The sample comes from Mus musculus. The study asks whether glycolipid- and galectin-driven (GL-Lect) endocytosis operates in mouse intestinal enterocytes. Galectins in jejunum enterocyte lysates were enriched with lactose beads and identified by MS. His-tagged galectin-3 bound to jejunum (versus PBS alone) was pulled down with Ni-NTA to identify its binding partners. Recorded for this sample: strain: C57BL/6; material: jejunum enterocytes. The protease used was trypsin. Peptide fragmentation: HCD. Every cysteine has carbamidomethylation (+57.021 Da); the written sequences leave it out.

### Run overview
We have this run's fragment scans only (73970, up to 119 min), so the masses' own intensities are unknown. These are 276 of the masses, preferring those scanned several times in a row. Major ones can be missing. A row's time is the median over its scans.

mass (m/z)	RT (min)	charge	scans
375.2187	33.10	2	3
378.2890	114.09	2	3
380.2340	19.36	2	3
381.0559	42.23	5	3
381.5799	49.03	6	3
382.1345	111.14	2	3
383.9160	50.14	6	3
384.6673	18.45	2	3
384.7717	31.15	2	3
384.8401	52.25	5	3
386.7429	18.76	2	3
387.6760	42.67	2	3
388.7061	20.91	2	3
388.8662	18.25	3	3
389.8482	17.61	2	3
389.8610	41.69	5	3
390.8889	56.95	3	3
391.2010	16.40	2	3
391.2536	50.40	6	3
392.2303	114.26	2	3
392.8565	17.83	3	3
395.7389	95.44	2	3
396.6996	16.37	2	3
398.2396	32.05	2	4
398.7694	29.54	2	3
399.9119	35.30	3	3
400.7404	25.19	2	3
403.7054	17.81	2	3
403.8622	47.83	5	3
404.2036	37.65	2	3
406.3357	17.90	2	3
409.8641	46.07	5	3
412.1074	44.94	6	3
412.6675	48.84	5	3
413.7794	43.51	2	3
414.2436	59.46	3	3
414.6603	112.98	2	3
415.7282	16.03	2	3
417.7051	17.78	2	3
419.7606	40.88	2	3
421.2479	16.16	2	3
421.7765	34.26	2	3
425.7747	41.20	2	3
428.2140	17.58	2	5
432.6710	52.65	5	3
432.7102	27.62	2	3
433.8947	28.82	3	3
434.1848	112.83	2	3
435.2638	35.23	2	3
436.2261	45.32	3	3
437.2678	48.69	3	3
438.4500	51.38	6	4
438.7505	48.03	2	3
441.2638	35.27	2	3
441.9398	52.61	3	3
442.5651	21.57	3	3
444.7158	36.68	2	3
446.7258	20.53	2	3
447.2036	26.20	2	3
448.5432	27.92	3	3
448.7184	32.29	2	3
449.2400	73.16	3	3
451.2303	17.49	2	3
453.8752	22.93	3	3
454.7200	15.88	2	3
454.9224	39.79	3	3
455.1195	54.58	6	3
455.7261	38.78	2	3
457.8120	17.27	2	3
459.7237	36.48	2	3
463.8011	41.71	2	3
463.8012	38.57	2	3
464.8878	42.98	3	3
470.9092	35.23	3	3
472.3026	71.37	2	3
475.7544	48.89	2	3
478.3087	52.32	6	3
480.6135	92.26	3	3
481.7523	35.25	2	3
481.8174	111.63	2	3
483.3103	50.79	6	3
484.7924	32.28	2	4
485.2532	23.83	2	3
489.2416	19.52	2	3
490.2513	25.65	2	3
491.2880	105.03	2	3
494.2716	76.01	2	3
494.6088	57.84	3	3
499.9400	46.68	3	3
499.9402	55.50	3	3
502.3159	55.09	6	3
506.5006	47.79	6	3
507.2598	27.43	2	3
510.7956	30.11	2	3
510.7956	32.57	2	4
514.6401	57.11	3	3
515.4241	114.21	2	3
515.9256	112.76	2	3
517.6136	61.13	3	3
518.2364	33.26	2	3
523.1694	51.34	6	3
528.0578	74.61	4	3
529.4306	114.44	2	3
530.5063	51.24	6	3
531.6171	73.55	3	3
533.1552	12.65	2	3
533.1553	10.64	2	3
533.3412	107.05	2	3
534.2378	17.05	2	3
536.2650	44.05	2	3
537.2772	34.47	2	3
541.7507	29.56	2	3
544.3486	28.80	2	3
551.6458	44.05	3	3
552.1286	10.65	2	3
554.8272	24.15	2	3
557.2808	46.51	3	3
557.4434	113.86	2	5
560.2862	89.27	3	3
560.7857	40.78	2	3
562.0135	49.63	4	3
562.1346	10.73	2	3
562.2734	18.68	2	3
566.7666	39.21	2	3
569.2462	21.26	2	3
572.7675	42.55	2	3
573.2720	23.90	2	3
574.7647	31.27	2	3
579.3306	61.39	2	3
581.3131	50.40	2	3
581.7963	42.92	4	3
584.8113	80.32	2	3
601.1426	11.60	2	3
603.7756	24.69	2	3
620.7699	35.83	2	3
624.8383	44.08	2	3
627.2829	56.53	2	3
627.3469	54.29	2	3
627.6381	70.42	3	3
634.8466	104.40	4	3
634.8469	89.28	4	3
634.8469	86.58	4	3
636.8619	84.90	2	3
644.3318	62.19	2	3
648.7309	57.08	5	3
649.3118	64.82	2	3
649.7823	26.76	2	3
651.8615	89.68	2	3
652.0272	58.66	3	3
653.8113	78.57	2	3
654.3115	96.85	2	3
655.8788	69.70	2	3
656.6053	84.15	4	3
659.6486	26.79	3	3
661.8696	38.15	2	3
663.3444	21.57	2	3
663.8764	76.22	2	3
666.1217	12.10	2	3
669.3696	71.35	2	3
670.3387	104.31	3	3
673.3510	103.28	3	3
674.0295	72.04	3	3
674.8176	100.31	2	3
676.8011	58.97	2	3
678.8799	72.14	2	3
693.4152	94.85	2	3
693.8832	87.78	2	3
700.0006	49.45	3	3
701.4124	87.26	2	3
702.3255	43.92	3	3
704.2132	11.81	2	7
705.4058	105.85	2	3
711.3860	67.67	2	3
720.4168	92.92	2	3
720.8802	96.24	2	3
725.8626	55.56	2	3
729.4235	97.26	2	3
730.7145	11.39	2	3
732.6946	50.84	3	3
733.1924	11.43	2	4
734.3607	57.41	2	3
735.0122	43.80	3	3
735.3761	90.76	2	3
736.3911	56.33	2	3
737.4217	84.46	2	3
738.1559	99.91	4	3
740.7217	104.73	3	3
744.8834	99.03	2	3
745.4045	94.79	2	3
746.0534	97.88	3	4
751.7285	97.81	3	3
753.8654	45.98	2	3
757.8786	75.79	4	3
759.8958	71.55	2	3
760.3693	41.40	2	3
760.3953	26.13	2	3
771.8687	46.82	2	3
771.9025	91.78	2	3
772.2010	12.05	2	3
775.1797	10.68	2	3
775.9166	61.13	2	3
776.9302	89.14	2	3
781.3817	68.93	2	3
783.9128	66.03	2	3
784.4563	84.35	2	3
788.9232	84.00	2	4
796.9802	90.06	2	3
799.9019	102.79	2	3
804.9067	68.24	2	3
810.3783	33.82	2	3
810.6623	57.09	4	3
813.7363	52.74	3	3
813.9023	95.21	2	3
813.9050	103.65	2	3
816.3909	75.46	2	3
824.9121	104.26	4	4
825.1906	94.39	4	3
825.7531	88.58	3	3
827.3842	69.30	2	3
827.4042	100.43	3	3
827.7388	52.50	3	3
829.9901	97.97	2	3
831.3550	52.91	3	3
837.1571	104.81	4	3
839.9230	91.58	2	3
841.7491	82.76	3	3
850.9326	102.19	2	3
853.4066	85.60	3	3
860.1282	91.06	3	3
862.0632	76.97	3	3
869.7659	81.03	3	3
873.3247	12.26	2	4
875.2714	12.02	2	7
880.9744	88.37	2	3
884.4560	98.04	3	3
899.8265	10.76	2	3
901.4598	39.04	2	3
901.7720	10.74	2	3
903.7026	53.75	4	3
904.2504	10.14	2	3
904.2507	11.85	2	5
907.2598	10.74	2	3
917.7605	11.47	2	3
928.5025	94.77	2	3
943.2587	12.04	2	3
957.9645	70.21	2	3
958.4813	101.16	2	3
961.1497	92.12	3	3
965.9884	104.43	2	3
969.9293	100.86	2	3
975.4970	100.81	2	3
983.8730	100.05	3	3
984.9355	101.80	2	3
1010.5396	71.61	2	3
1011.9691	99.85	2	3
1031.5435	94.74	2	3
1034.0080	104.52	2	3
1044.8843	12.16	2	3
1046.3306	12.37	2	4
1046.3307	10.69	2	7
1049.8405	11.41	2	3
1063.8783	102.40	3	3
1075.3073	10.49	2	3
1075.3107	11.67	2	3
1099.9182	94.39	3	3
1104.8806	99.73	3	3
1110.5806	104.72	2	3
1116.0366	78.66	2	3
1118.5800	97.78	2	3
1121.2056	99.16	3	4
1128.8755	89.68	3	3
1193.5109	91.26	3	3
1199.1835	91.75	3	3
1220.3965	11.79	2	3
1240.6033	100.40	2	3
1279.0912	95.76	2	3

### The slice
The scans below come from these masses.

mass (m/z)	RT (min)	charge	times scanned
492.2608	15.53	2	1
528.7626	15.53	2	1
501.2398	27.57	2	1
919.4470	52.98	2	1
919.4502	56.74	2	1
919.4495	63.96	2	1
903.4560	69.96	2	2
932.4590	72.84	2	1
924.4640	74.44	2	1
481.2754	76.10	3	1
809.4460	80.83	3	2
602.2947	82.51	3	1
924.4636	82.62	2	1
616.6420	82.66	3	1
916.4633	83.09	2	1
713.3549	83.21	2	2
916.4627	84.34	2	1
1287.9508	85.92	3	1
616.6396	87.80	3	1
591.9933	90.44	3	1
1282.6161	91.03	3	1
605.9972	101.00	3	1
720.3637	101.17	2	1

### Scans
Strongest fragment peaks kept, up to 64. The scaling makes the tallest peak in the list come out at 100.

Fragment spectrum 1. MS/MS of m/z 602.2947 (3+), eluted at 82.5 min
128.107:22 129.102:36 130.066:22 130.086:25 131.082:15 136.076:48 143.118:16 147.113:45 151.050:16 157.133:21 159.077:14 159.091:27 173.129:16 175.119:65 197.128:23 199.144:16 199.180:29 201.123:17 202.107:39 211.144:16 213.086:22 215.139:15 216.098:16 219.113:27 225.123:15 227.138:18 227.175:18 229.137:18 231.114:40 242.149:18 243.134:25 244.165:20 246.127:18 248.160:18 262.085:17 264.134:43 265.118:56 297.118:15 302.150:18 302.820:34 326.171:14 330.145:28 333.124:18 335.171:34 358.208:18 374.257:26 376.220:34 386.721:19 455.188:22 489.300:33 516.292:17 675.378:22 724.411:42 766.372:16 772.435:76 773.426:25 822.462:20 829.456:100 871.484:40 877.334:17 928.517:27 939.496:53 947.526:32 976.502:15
Proposed sequence: [Gln->pyro-Glu]-QFASQANM[Oxidation]VGPWIQTK
ID confidence: near certain
Peaks accounted for: 129.102 y1-H2O, 130.086 y1-NH3, 147.113 y1, 159.091 imm(W), 231.114 a2, 248.160 y2, 302.150 a3, 330.145 b3, 333.124 ANM[Oxidation] internal, 358.208 y3-H2O, 376.220 y3, 386.721 y6(2+), 489.300 y4, 675.378 y5, 772.435 y6, 829.456 y7, 928.517 y8

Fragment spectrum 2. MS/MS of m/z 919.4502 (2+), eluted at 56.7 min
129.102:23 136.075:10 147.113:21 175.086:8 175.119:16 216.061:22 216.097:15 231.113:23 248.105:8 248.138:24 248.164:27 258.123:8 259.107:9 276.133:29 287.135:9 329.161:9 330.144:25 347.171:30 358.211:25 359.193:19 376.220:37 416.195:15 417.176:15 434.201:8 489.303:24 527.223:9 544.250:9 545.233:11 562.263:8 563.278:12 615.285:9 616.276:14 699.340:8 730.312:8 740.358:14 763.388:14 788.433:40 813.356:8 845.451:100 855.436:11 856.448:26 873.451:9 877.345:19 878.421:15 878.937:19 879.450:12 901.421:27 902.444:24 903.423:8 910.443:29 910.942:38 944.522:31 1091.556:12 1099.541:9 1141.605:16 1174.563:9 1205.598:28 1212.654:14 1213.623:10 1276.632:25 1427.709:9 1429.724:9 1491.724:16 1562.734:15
Against scan 1, this peptide measures about 33.02 Da heavier. The peaks in common include scan 1's y1, y2, y3 and y4.
Proposed sequence: QFASQANM[Oxidation]VGPW[Oxidation]IQTK
ID confidence: likely
Lower-ranked matches: QFASQANM[Oxidation]VGP[Oxidation]WIQTK, long shot
Peaks accounted for (best match): 129.102 y1-H2O, 147.113 y1, 216.097 SQ internal, 248.138 a2, 248.164 y2, 258.123 b2-H2O, 259.107 b2-NH3, 276.133 b2, 287.135 ASQ internal, 329.161 b3-H2O, 330.144 b3-NH3, 347.171 b3, 358.211 y3-H2O, 359.193 y3-NH3, 376.220 y3, 416.195 b4-H2O, 417.176 b4-NH3, 434.201 b4, 489.303 y4, 544.250 b5-H2O, 545.233 b5-NH3, 562.263 b5, 615.285 b6-H2O, 616.276 b6-NH3, 730.312 b7-NH3, 788.433 y6, 845.451 y7, 877.345 b8-NH3, 910.443 p-H2O(2+), 910.942 p-NH3(2+), 944.522 y8, 1091.556 y9, 1141.605 y10-CH4SO, 1205.598 y10, 1276.632 y11, 1491.724 y13

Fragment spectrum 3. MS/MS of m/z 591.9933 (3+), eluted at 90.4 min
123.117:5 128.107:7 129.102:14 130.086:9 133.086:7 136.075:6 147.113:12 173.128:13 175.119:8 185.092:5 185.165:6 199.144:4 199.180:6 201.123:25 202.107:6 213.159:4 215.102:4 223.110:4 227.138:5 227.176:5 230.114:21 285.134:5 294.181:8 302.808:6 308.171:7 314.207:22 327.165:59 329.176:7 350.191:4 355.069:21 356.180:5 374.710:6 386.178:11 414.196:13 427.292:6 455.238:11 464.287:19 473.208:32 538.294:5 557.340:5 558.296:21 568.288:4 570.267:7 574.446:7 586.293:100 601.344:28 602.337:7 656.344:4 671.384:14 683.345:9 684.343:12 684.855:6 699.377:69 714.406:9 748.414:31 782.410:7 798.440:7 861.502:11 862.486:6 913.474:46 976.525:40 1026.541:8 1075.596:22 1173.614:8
Proposed sequence: RNDSIIVDIFHGLFK
ID confidence: near certain
Peaks accounted for: 129.102 y1-H2O, 130.086 y1-NH3, 147.113 y1, 173.128 SI-CO internal, 185.165 IV-CO internal, 199.180 II-CO internal, 201.123 SI internal, 213.159 IV internal, 215.102 VD internal, 227.176 II internal, 285.134 b5-NH3(2+), 294.181 y2, 308.171 HGL internal, 314.207 SII internal, 350.191 b6(2+), 374.710 y6(2+), 386.178 b3, 455.238 IFHG internal, 464.287 y4, 473.208 b4, 538.294 y9(2+), 558.296 a5, 568.288 b5-H2O, 586.293 b5, 601.344 y5, 671.384 a6, 699.377 b6, 748.414 y6, 798.440 b7, 861.502 y7, 913.474 b8, 976.525 y8, 1026.541 b9, 1075.596 y9, 1173.614 b10

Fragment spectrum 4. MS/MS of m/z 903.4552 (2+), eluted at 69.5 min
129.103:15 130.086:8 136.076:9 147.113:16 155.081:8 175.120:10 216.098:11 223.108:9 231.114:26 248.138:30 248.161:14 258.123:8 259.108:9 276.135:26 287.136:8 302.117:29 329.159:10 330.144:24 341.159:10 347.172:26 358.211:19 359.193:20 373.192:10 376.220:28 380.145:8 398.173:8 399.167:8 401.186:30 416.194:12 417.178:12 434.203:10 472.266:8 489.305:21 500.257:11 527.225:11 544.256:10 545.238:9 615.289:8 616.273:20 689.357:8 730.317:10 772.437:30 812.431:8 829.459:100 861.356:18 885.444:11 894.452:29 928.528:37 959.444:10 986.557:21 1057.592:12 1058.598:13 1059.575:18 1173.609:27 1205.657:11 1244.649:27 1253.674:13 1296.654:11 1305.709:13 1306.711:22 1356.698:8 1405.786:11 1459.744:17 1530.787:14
Against scan 1, the neutral mass is about 1.03 Da heavier. Recurring here: that scan's y1, y2, y3, y4, y6, y7 and y8.
Proposed sequence: QFASQANMVGPWIQTK
ID confidence: near certain
Peaks accounted for: 129.103 y1-H2O, 130.086 y1-NH3, 147.113 y1, 155.081 GP internal, 216.098 SQ internal, 248.138 a2, 248.161 y2, 258.123 b2-H2O, 259.108 b2-NH3, 276.135 b2, 287.136 ASQ internal, 329.159 b3-H2O, 330.144 b3-NH3, 341.159 GPW internal, 347.172 b3, 358.211 y3-H2O, 359.193 y3-NH3, 376.220 y3, 416.194 b4-H2O, 417.178 b4-NH3, 434.203 b4, 489.305 y4, 544.256 b5-H2O, 545.238 b5-NH3, 615.289 b6-H2O, 616.273 b6-NH3, 730.317 b7-NH3, 772.437 y6, 812.431 y7-NH3, 829.459 y7, 861.356 b8-NH3, 894.452 p-H2O(2+), 928.528 y8, 959.444 b9-H2O, 1059.575 y9, 1173.609 y10, 1244.649 y11, 1459.744 y13, 1530.787 y14

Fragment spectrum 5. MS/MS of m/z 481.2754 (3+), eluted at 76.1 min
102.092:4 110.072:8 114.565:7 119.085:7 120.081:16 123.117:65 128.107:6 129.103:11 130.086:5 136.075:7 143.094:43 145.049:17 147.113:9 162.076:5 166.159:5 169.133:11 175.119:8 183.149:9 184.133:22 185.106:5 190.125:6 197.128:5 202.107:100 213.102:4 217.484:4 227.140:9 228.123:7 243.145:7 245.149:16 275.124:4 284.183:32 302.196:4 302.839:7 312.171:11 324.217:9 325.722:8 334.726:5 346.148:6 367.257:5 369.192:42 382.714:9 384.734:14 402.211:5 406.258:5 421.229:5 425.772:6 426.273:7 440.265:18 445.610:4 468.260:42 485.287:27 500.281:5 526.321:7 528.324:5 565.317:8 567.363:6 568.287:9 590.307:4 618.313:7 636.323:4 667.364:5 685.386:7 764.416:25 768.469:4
Proposed sequence: [Delta:H(2)C(2)]-VWGVPIPVFHHK
ID confidence: very likely
Peaks accounted for: 110.072 imm(H), 120.081 imm(F), 129.103 y1-H2O, 130.086 y1-NH3, 147.113 y1, 312.171 b2, 369.192 b3, 382.714 y6(2+), 421.229 y3, 440.265 a4, 468.260 b4, 565.317 b5, 618.313 PVFHH internal, 667.364 y5, 764.416 y6

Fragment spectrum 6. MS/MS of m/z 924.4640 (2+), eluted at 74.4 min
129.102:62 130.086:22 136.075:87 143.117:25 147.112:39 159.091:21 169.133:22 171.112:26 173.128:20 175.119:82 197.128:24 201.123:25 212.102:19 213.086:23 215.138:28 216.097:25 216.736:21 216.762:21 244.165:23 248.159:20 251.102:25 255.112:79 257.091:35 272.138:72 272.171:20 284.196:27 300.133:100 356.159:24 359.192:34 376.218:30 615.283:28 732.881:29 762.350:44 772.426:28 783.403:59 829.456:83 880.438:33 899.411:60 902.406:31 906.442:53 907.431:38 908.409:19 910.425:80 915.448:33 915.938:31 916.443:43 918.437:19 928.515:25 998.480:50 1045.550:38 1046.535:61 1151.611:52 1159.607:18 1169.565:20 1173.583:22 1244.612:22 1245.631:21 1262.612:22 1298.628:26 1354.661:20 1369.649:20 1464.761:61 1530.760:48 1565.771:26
Proposed sequence: [Delta:H(2)C(2)]-QFASQANM[Oxidation]VGPWIQTK
ID confidence: toss-up
Peaks accounted for: 129.102 y1-H2O, 130.086 y1-NH3, 147.112 y1, 159.091 imm(W), 248.159 y2, 356.159 b3-NH3, 359.192 y3-NH3, 376.218 y3, 772.426 y6, 829.456 y7, 915.448 p-H2O(2+), 915.938 p-NH3(2+), 916.443 p-NH3(2+)+i, 928.515 y8

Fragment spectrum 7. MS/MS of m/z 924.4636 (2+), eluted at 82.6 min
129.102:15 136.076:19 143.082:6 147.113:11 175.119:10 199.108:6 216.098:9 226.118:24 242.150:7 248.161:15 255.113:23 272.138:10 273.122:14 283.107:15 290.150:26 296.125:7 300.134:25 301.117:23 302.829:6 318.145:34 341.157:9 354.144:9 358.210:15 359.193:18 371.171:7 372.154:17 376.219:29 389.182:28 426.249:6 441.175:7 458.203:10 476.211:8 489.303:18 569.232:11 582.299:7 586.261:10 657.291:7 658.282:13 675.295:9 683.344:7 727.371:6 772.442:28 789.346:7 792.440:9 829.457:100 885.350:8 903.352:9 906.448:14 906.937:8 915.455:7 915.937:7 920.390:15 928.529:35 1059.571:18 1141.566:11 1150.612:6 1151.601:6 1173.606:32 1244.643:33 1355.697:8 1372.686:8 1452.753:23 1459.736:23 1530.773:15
Proposed sequence: [Acetyl]-QFASQANMVGPWIQTK
ID confidence: long shot
Peaks accounted for: 129.102 y1-H2O, 143.082 a1, 147.113 y1, 216.098 SQ internal, 242.150 IQ internal, 248.161 y2, 290.150 a2, 300.134 b2-H2O, 301.117 b2-NH3, 318.145 b2, 358.210 y3-H2O, 359.193 y3-NH3, 371.171 b3-H2O, 372.154 b3-NH3, 376.219 y3, 389.182 b3, 458.203 b4-H2O, 476.211 b4, 489.303 y4, 586.261 b5-H2O, 657.291 b6-H2O, 658.282 b6-NH3, 772.442 y6, 789.346 b7, 829.457 y7, 915.455 p-H2O(2+), 915.937 p-NH3(2+), 920.390 b8, 928.529 y8, 1059.571 y9, 1173.606 y10, 1244.643 y11, 1355.697 y12-NH3, 1372.686 y12, 1459.736 y13, 1530.773 y14

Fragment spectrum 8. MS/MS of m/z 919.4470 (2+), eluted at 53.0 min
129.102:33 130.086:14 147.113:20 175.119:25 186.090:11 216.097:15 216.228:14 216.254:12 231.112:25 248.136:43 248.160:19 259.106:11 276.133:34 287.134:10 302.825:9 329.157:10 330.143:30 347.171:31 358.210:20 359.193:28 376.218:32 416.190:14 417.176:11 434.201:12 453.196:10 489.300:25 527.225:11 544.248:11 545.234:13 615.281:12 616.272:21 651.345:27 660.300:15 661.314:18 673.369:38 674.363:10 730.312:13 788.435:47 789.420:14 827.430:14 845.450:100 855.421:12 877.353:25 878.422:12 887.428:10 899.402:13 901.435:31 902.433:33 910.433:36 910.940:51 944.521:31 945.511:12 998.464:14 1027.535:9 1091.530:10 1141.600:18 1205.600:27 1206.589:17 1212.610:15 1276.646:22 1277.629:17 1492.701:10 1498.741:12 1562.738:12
Against scan 4, the neutral mass is about 31.98 Da heavier. Shared peaks include that scan's b2, b3, b4, y1, y2, y3 and y4. Moved by the same mass: that scan's y10 to 1205.600, y11 to 1276.646, y14 to 1562.738.
Proposed sequence: QFASQANM[Oxidation]VGPW[Oxidation]IQTK
ID confidence: likely
Lower-ranked matches: QFASQANM[Oxidation]VGP[Oxidation]WIQTK, long shot
Peaks accounted for (best match): 129.102 y1-H2O, 130.086 y1-NH3, 147.113 y1, 216.097 SQ internal, 248.136 a2, 248.160 y2, 259.106 b2-NH3, 276.133 b2, 287.134 ASQ internal, 329.157 b3-H2O, 330.143 b3-NH3, 347.171 b3, 358.210 y3-H2O, 359.193 y3-NH3, 376.218 y3, 416.190 b4-H2O, 417.176 b4-NH3, 434.201 b4, 489.300 y4, 544.248 b5-H2O, 545.234 b5-NH3, 615.281 b6-H2O, 616.272 b6-NH3, 673.369 y5-H2O, 730.312 b7-NH3, 788.435 y6, 827.430 y7-H2O, 845.450 y7, 855.421 y15(2+), 877.353 b8-NH3, 910.433 p-H2O(2+), 910.940 p-NH3(2+), 944.521 y8, 1141.600 y10-CH4SO, 1205.600 y10, 1276.646 y11, 1562.738 y14

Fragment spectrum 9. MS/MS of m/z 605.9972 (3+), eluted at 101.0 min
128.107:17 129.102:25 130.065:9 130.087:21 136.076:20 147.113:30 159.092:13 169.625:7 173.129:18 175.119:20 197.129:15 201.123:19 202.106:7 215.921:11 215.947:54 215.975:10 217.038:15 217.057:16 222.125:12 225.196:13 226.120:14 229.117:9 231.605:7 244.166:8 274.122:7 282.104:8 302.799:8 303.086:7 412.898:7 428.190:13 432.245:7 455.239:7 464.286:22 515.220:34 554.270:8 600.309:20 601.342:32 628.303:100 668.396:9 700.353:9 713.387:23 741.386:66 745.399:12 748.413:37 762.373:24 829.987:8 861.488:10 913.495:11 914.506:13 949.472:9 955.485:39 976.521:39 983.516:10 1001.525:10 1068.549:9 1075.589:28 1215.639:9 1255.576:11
Compared with scan 3, the neutral mass is about 42.01 Da heavier. Shared peaks include that scan's y1, y4, y5, y6, y7, y8 and y9. Shifted by that mass: that scan's b3 to 428.190, b4 to 515.220, b5 to 628.303, b6 to 741.386, b8 to 955.485.
Proposed sequence: [Acetyl]-RNDSIIVDIFHGLFK
ID confidence: likely
Peaks accounted for: 129.102 y1-H2O, 130.087 y1-NH3, 147.113 y1, 173.129 SI-CO internal, 201.123 SI internal, 229.117 DI internal, 428.190 b3, 455.239 IFHG internal, 464.286 y4, 515.220 b4, 600.309 p-NH3(3+), 601.342 y5, 628.303 b5, 713.387 a6, 741.386 b6, 748.413 y6, 861.488 y7, 955.485 b8, 976.521 y8, 1068.549 b9, 1075.589 y9, 1215.639 b10

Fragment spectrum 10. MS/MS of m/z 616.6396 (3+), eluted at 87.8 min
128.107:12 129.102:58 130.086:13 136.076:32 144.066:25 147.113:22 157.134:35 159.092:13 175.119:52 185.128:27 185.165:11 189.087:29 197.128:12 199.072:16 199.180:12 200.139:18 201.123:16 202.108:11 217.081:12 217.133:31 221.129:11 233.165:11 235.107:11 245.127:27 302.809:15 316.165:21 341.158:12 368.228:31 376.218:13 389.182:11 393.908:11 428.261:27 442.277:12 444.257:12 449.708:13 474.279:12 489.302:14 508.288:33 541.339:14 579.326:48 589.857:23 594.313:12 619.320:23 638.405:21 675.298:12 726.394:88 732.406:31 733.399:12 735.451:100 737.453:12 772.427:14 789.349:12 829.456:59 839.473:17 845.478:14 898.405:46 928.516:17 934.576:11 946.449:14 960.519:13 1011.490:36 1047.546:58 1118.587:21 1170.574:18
Proposed sequence: [Acetyl]-QFASQANMVGPWIQTK
ID confidence: toss-up
Peaks accounted for: 129.102 y1-H2O, 130.086 y1-NH3, 147.113 y1, 159.092 imm(W), 376.218 y3, 389.182 b3, 489.302 y4, 772.427 y6, 789.349 b7, 829.456 y7, 928.516 y8

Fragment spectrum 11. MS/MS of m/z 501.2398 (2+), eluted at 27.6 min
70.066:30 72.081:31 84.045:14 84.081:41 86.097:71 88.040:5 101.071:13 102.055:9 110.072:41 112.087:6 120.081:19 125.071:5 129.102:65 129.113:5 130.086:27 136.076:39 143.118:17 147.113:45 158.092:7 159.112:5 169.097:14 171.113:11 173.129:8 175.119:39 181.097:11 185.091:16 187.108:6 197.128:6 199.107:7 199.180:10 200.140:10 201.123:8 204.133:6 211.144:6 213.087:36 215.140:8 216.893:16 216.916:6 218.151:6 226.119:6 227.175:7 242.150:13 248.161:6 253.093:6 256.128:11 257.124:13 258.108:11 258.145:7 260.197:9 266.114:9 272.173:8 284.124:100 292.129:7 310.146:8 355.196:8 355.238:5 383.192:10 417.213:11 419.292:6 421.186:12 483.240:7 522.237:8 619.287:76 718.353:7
Proposed sequence: DPAVPTGGCK
ID confidence: near certain
Peaks accounted for: 70.066 imm(P), 72.081 imm(V), 84.081 imm(K-NH3), 88.040 a1, 129.102 y1-H2O, 130.086 y1-NH3, 147.113 y1, 185.091 a2, 213.087 b2, 256.128 a3, 266.114 b3-H2O, 284.124 b3, 310.146 y6(2+), 355.196 a4, 383.192 b4, 421.186 y4, 522.237 y5, 619.287 y6, 718.353 y7

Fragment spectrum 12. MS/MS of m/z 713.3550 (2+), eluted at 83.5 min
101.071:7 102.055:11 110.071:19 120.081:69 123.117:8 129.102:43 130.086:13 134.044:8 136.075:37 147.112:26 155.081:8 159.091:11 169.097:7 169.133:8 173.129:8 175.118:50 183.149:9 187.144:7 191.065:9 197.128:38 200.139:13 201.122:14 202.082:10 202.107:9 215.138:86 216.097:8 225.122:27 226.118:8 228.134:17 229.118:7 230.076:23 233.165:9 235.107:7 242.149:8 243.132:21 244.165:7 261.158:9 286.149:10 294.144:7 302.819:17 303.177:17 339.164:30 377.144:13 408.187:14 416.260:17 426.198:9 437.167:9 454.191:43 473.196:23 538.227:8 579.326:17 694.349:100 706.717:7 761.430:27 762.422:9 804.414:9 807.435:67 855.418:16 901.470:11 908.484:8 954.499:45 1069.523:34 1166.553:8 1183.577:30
Proposed sequence: ELNDFIS[Formyl]YLQR
ID confidence: very likely
Peaks accounted for: 101.071 imm(Q), 102.055 a1, 120.081 imm(F), 136.075 imm(Y), 175.118 y1, 200.139 LN-CO internal, 201.122 IS[Formyl]-CO internal, 202.082 ND-CO internal, 215.138 a2, 225.122 b2-H2O, 228.134 LN internal, 229.118 IS[Formyl] internal, 230.076 ND internal, 233.165 FI-CO internal, 242.149 LQ internal, 243.132 b2, 261.158 FI internal, 286.149 y2-NH3, 303.177 y2, 339.164 b3-H2O, 377.144 NDF internal, 416.260 y3, 454.191 b4-H2O, 579.326 y4, 694.349 y5, 807.435 y6, 954.499 y7, 1069.523 y8, 1166.553 y9-NH3, 1183.577 y9

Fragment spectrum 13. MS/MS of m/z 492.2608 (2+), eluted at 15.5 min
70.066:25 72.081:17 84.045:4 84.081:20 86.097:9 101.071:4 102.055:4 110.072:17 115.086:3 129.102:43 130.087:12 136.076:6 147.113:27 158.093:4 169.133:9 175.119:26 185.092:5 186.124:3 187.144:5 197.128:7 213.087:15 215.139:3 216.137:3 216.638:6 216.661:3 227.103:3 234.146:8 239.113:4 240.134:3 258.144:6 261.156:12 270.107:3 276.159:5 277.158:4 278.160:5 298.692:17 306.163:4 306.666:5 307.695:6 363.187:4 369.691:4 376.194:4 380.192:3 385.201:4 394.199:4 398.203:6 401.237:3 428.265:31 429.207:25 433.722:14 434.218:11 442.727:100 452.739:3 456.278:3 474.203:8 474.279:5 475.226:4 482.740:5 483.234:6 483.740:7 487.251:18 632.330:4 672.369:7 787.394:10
Proposed sequence: VPDGKPENK
ID confidence: near certain
Peaks accounted for: 70.066 imm(P), 72.081 imm(V), 84.045 imm(E-H2O), 84.081 imm(K-NH3), 102.055 imm(E), 129.102 y1-H2O, 130.087 y1-NH3, 147.113 y1, 169.133 a2, 185.092 PD-CO internal, 186.124 GK internal, 197.128 b2, 213.087 PD internal, 227.103 PE internal, 240.134 b5-H2O(2+), 261.156 y2, 270.107 PDG internal, 394.199 y7(2+), 398.203 PDGK internal, 433.722 y8-H2O(2+), 434.218 y8-NH3(2+), 442.727 y8(2+), 487.251 y4, 672.369 y6, 787.394 y7

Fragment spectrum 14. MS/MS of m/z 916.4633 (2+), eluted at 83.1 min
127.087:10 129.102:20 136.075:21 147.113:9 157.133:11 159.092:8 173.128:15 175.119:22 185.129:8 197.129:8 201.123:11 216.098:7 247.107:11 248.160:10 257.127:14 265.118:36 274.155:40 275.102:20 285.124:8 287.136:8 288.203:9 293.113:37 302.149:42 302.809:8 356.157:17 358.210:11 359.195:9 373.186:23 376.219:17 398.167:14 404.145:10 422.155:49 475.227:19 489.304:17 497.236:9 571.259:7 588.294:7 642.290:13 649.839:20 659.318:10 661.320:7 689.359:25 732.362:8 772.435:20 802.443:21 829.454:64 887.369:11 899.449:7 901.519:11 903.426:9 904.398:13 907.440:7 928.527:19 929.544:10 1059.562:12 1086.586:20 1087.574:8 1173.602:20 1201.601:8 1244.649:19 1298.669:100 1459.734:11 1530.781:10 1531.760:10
Against scan 4, the neutral mass is about 26.02 Da heavier. The peaks in common include scan 4's y6, y7, y8, y9, y10, y11, y13 and y14. Shifted by that mass: that scan's b2 to 302.149, b3 to 373.186.
Proposed sequence: [Delta:H(2)C(2)]-QFASQANMVGPWIQTK
ID confidence: likely
Peaks accounted for: 127.087 a1, 129.102 y1-H2O, 147.113 y1, 159.092 imm(W), 216.098 SQ internal, 248.160 y2, 274.155 a2, 285.124 b2-NH3, 287.136 ASQ internal, 302.149 b2, 356.157 b3-NH3, 358.210 y3-H2O, 359.195 y3-NH3, 373.186 b3, 376.219 y3, 489.304 y4, 642.290 b6-NH3, 659.318 b6, 772.435 y6, 829.454 y7, 887.369 b8-NH3, 904.398 b8, 928.527 y8, 1059.562 y9, 1173.602 y10, 1244.649 y11, 1459.734 y13, 1530.781 y14

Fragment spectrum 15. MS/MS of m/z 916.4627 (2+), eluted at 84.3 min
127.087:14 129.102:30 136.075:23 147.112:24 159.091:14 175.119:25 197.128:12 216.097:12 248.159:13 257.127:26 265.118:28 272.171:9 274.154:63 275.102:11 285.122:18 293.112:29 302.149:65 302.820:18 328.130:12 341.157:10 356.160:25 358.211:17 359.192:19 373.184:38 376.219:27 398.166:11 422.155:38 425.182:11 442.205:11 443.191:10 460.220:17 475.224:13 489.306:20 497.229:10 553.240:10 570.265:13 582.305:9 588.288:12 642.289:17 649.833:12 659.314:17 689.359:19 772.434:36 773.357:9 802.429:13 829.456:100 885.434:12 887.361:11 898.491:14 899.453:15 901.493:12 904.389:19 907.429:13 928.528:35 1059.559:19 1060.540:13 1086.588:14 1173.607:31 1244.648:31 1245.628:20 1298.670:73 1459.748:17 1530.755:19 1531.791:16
Against scan 4, the neutral mass is about 26.02 Da heavier. The peaks in common include scan 4's y6, y7, y8, y9, y10, y11, y13 and y14. Moved by the same mass: that scan's b2 to 302.149, b3 to 373.184, b4 to 460.220.
Proposed sequence: [Delta:H(2)C(2)]-QFASQANMVGPWIQTK
ID confidence: very likely
Peaks accounted for: 127.087 a1, 129.102 y1-H2O, 147.112 y1, 159.091 imm(W), 216.097 SQ internal, 248.159 y2, 274.154 a2, 285.122 b2-NH3, 302.149 b2, 356.160 b3-NH3, 358.211 y3-H2O, 359.192 y3-NH3, 373.184 b3, 376.219 y3, 442.205 b4-H2O, 443.191 b4-NH3, 460.220 b4, 489.306 y4, 570.265 b5-H2O, 588.288 b5, 642.289 b6-NH3, 659.314 b6, 772.434 y6, 773.357 b7, 829.456 y7, 887.361 b8-NH3, 904.389 b8, 928.528 y8, 1059.559 y9, 1173.607 y10, 1244.648 y11, 1459.748 y13, 1530.755 y14

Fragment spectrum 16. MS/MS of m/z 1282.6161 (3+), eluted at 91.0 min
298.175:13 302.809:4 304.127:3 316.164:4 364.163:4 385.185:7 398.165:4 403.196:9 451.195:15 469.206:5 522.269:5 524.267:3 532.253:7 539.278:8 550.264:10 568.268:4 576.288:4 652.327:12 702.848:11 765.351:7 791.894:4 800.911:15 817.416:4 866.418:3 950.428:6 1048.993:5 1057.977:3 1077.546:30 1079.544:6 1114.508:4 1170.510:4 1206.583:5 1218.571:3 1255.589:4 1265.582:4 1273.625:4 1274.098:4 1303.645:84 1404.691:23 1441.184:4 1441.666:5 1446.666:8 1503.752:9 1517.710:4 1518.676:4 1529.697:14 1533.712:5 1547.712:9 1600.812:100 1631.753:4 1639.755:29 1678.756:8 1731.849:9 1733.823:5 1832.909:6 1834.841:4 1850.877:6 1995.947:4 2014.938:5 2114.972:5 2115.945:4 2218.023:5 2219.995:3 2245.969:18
Proposed sequence: FSFSVPDGQPRPSDYGIYTMPVTPEPYQLCAVAR
ID confidence: very likely
Peaks accounted for: 298.175 PVT internal, 364.163 b3-H2O, 398.165 PDGQ internal, 451.195 b4-H2O, 469.206 b4, 524.267 PVTPE internal, 539.278 y9(2+), 550.264 b5-H2O, 568.268 b5, 576.288 y5, 652.327 y11(2+), 702.848 y12(2+), 791.894 y14-H2O(2+), 800.911 y14(2+), 866.418 y15(2+), 1048.993 b19-H2O(2+), 1057.977 b19(2+), 1077.546 y9, 1114.508 b20-H2O(2+), 1206.583 y10, 1218.571 b11, 1303.645 y11, 1404.691 y12, 1441.184 y25(2+), 1503.752 y13, 1517.710 b14, 1600.812 y14, 1639.755 y29(2+), 1731.849 y15, 1832.909 y16, 1850.877 b17, 1995.947 y17, 2114.972 b19

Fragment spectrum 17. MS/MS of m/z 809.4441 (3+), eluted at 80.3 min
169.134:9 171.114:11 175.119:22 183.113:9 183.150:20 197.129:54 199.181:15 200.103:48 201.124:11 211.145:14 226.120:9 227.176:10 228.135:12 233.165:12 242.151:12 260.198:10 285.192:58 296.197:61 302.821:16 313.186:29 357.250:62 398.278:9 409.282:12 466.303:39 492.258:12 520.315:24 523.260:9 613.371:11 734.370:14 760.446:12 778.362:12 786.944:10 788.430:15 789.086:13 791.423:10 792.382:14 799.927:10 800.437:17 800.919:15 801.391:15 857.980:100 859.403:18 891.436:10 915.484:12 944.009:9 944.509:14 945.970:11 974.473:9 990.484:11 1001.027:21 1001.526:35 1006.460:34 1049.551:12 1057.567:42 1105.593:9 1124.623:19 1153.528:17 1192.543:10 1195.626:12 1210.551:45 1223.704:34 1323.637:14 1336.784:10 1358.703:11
Proposed sequence: AAGILNGDPGSHIVTNIYLYPIK
ID confidence: near certain
Peaks accounted for: 200.103 b3, 242.151 AGI internal, 260.198 y2, 285.192 a4, 313.186 b4, 357.250 y3, 492.258 PGSHI internal, 520.315 y4, 792.382 b9-NH3, 800.437 y14-H2O(2+), 857.980 y15(2+), 915.484 y16(2+), 944.009 y17(2+), 944.509 y17(2+)+i, 1001.027 y18(2+), 1001.526 y18(2+)+i, 1057.567 y19(2+), 1105.593 y20-NH3(2+), 1124.623 y9, 1223.704 y10, 1336.784 y11

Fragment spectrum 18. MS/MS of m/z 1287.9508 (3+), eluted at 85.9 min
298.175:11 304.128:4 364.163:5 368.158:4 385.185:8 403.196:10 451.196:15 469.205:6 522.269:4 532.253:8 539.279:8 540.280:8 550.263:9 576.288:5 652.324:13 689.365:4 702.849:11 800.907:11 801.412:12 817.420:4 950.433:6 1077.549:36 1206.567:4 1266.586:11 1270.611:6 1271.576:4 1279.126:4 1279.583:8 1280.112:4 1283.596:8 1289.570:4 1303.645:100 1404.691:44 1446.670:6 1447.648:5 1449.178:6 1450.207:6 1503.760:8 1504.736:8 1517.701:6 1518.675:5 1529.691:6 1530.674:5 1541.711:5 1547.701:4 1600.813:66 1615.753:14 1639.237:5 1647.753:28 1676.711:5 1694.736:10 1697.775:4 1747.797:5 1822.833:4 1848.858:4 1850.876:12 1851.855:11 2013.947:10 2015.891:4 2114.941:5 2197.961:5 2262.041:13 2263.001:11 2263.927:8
Compared with scan 16, this peptide measures about 16.00 Da heavier. Recurring here: that scan's y9(2+), y11, y11(2+), y12, y12(2+), y13, y14 and y14(2+). Moved by the same mass, divided by the ion's charge: that scan's y25(2+) to 1449.178, y29(2+) to 1647.753.
Proposed sequence: FSFSVPDGQPRPSDYGIYTM[Oxidation]PVTPEPYQLCAVAR
ID confidence: very likely
Peaks accounted for: 298.175 PVT internal, 364.163 b3-H2O, 451.196 b4-H2O, 469.205 b4, 539.279 y9(2+), 550.263 b5-H2O, 576.288 y5, 652.324 y11(2+), 689.365 y6, 702.849 y12(2+), 800.907 y14(2+), 801.412 y14(2+)+i, 817.420 y7, 1077.549 y9, 1271.576 b23-NH3(2+), 1280.112 b23(2+), 1303.645 y11, 1404.691 y12, 1449.178 y25(2+), 1503.760 y13, 1504.736 y26-NH3(2+), 1517.701 b14, 1541.711 y27(2+), 1600.813 y14, 1639.237 y29-NH3(2+), 1647.753 y29(2+), 1848.858 y33-H2O(2+), 1850.876 b17, 2013.947 b18, 2114.941 b19, 2262.041 b20

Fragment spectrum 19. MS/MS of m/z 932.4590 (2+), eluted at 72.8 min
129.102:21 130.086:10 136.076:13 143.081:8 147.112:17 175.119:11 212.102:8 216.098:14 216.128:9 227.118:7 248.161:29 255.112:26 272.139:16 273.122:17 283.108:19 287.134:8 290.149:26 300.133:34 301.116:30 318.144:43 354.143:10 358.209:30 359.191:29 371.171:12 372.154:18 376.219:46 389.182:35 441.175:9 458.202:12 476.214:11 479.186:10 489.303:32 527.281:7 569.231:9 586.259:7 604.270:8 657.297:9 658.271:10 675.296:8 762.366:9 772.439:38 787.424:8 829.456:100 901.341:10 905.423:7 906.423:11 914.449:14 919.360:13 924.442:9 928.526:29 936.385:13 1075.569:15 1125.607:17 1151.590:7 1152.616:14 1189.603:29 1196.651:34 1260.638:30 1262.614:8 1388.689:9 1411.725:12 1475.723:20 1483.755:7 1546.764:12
Proposed sequence: [Acetyl]-QFASQANM[Oxidation]VGPWIQTK
ID confidence: long shot
Peaks accounted for: 129.102 y1-H2O, 130.086 y1-NH3, 143.081 a1, 147.112 y1, 216.098 SQ internal, 248.161 y2, 287.134 ASQ internal, 290.149 a2, 300.133 b2-H2O, 301.116 b2-NH3, 318.144 b2, 358.209 y3-H2O, 359.191 y3-NH3, 371.171 b3-H2O, 372.154 b3-NH3, 376.219 y3, 389.182 b3, 458.202 b4-H2O, 476.214 b4, 489.303 y4, 586.259 b5-H2O, 604.270 b5, 657.297 b6-H2O, 772.439 y6, 829.456 y7, 919.360 b8-NH3, 928.526 y8, 936.385 b8, 1075.569 y9, 1125.607 y10-CH4SO, 1189.603 y10, 1260.638 y11, 1388.689 y12, 1411.725 y13-CH4SO, 1475.723 y13, 1546.764 y14

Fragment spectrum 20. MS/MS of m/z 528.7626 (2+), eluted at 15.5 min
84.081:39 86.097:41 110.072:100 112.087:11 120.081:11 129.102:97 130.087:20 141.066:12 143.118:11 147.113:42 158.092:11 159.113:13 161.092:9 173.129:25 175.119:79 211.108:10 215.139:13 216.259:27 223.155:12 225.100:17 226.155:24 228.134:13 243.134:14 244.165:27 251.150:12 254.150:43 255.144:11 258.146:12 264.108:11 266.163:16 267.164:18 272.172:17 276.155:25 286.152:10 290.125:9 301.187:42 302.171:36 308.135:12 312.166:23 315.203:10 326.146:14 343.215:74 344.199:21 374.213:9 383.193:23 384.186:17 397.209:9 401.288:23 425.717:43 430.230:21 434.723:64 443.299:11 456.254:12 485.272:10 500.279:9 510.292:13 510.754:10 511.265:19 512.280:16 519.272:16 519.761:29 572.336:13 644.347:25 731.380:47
Proposed sequence: STHSGQVQGR
ID confidence: very likely
Peaks accounted for: 110.072 imm(H), 112.087 imm(R-NH3), 158.092 y1-NH3, 161.092 a2, 175.119 y1, 308.135 b3-H2O, 326.146 b3, 425.717 y8-H2O(2+), 434.723 y8(2+), 519.761 p-H2O(2+), 644.347 y6, 731.380 y7

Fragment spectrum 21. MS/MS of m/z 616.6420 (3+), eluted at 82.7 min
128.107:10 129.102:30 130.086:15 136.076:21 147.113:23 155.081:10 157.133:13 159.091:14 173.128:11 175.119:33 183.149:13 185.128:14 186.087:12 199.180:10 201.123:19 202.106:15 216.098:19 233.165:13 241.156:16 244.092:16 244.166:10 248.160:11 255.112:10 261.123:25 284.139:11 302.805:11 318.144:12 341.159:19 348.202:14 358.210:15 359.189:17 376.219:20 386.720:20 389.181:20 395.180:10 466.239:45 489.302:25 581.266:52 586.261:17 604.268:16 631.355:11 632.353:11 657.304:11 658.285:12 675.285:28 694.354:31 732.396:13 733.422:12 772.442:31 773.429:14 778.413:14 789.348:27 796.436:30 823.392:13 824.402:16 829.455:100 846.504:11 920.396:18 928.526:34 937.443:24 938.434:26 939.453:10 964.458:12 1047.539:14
Compared with scan 4, this peptide measures about 42.01 Da heavier. Recurring here: that scan's y1, y2, y3, y4, y6, y7 and y8. Moved by the same mass: that scan's b2 to 318.144, b3 to 389.181.
Proposed sequence: [Acetyl]-QFASQANMVGPWIQTK
ID confidence: very likely
Peaks accounted for: 129.102 y1-H2O, 130.086 y1-NH3, 147.113 y1, 159.091 imm(W), 248.160 y2, 318.144 b2, 341.159 GPW internal, 358.210 y3-H2O, 359.189 y3-NH3, 376.219 y3, 386.720 y6(2+), 389.181 b3, 489.302 y4, 586.261 b5-H2O, 604.268 b5, 657.304 b6-H2O, 658.285 b6-NH3, 772.442 y6, 789.348 b7, 829.455 y7, 920.396 b8, 928.526 y8

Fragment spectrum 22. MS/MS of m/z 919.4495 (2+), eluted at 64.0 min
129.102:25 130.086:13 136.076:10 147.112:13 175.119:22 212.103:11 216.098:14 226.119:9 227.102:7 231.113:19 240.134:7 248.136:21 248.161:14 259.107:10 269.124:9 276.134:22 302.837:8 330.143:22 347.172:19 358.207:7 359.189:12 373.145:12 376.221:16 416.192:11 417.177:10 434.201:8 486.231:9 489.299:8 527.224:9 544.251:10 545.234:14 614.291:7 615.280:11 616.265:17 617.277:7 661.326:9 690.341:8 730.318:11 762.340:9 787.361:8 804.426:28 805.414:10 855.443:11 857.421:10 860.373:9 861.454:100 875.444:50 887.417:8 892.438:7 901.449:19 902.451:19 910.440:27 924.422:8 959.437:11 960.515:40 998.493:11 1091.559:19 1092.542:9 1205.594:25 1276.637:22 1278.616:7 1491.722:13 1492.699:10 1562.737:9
Compared with scan 4, the neutral mass is about 31.99 Da heavier. Recurring here: that scan's b2, b3, b4, y1, y2, y3 and y4. Shifted by that mass: scan 4's y6 to 804.426, y7 to 861.454, y8 to 960.515, y9 to 1091.559, y10 to 1205.594.
Proposed sequence: QFASQANMVGPW[Dioxidation]IQTK
ID confidence: very likely
Peaks accounted for: 129.102 y1-H2O, 130.086 y1-NH3, 147.112 y1, 216.098 SQ internal, 248.136 a2, 248.161 y2, 259.107 b2-NH3, 276.134 b2, 330.143 b3-NH3, 347.172 b3, 358.207 y3-H2O, 359.189 y3-NH3, 376.221 y3, 416.192 b4-H2O, 417.177 b4-NH3, 434.201 b4, 486.231 GPW[Dioxidation]I internal, 489.299 y4, 544.251 b5-H2O, 545.234 b5-NH3, 615.280 b6-H2O, 616.265 b6-NH3, 690.341 y5-NH3, 730.318 b7-NH3, 804.426 y6, 860.373 b8-H2O, 861.454 y7, 910.440 p-H2O(2+), 959.437 b9-H2O, 960.515 y8, 1091.559 y9, 1205.594 y10, 1276.637 y11, 1491.722 y13, 1562.737 y14

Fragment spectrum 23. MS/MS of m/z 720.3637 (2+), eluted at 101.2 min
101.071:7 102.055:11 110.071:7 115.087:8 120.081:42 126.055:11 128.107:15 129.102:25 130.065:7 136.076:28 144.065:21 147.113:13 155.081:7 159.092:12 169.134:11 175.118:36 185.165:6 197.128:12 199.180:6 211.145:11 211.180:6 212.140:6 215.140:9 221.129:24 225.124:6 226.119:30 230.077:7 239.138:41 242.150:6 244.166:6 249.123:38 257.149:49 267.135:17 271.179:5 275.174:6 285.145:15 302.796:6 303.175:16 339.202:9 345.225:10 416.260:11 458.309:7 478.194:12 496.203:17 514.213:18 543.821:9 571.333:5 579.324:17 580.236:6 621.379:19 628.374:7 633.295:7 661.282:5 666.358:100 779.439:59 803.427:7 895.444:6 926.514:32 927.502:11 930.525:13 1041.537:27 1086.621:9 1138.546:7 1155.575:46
Against scan 12, this peptide measures about 14.02 Da heavier. The peaks in common include scan 12's y1, y2, y3 and y4.
Proposed sequence: [Acetyl]-ELNDFISYLQR
ID confidence: likely
Peaks accounted for: 101.071 imm(Q), 102.055 imm(E), 120.081 imm(F), 136.076 imm(Y), 144.065 a1, 175.118 y1, 230.077 ND internal, 242.150 LQ internal, 257.149 a2, 267.135 b2-H2O, 285.145 b2, 303.175 y2, 416.260 y3, 496.203 b4-H2O, 514.213 b4, 579.324 y4, 661.282 b5, 666.358 y5, 779.439 y6, 926.514 y7, 1041.537 y8, 1138.546 y9-NH3, 1155.575 y9

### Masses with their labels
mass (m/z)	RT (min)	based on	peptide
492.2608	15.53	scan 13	VPDGKPENK
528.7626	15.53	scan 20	STHSGQVQGR
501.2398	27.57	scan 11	DPAVPTGGCK
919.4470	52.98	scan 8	QFASQANM[Oxidation]VGPW[Oxidation]IQTK (uncertain)
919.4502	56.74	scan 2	QFASQANM[Oxidation]VGPW[Oxidation]IQTK (uncertain)
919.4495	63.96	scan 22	QFASQANMVGPW[Dioxidation]IQTK
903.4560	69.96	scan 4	QFASQANMVGPWIQTK
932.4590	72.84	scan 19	[Acetyl]-QFASQANM[Oxidation]VGPWIQTK (only a guess)
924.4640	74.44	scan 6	[Delta:H(2)C(2)]-QFASQANM[Oxidation]VGPWIQTK (only a guess)
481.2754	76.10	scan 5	[Delta:H(2)C(2)]-VWGVPIPVFHHK
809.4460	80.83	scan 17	AAGILNGDPGSHIVTNIYLYPIK
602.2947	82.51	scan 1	[Gln->pyro-Glu]-QFASQANM[Oxidation]VGPWIQTK
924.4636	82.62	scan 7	[Acetyl]-QFASQANMVGPWIQTK (only a guess)
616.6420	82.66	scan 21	[Acetyl]-QFASQANMVGPWIQTK
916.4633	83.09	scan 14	[Delta:H(2)C(2)]-QFASQANMVGPWIQTK (uncertain)
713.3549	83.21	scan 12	ELNDFIS[Formyl]YLQR
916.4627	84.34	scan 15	[Delta:H(2)C(2)]-QFASQANMVGPWIQTK
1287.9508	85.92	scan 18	FSFSVPDGQPRPSDYGIYTM[Oxidation]PVTPEPYQLCAVAR
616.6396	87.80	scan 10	[Acetyl]-QFASQANMVGPWIQTK (only a guess)
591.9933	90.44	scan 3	RNDSIIVDIFHGLFK
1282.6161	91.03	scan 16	FSFSVPDGQPRPSDYGIYTMPVTPEPYQLCAVAR
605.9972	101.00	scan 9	[Acetyl]-RNDSIIVDIFHGLFK (uncertain)
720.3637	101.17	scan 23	[Acetyl]-ELNDFISYLQR (uncertain)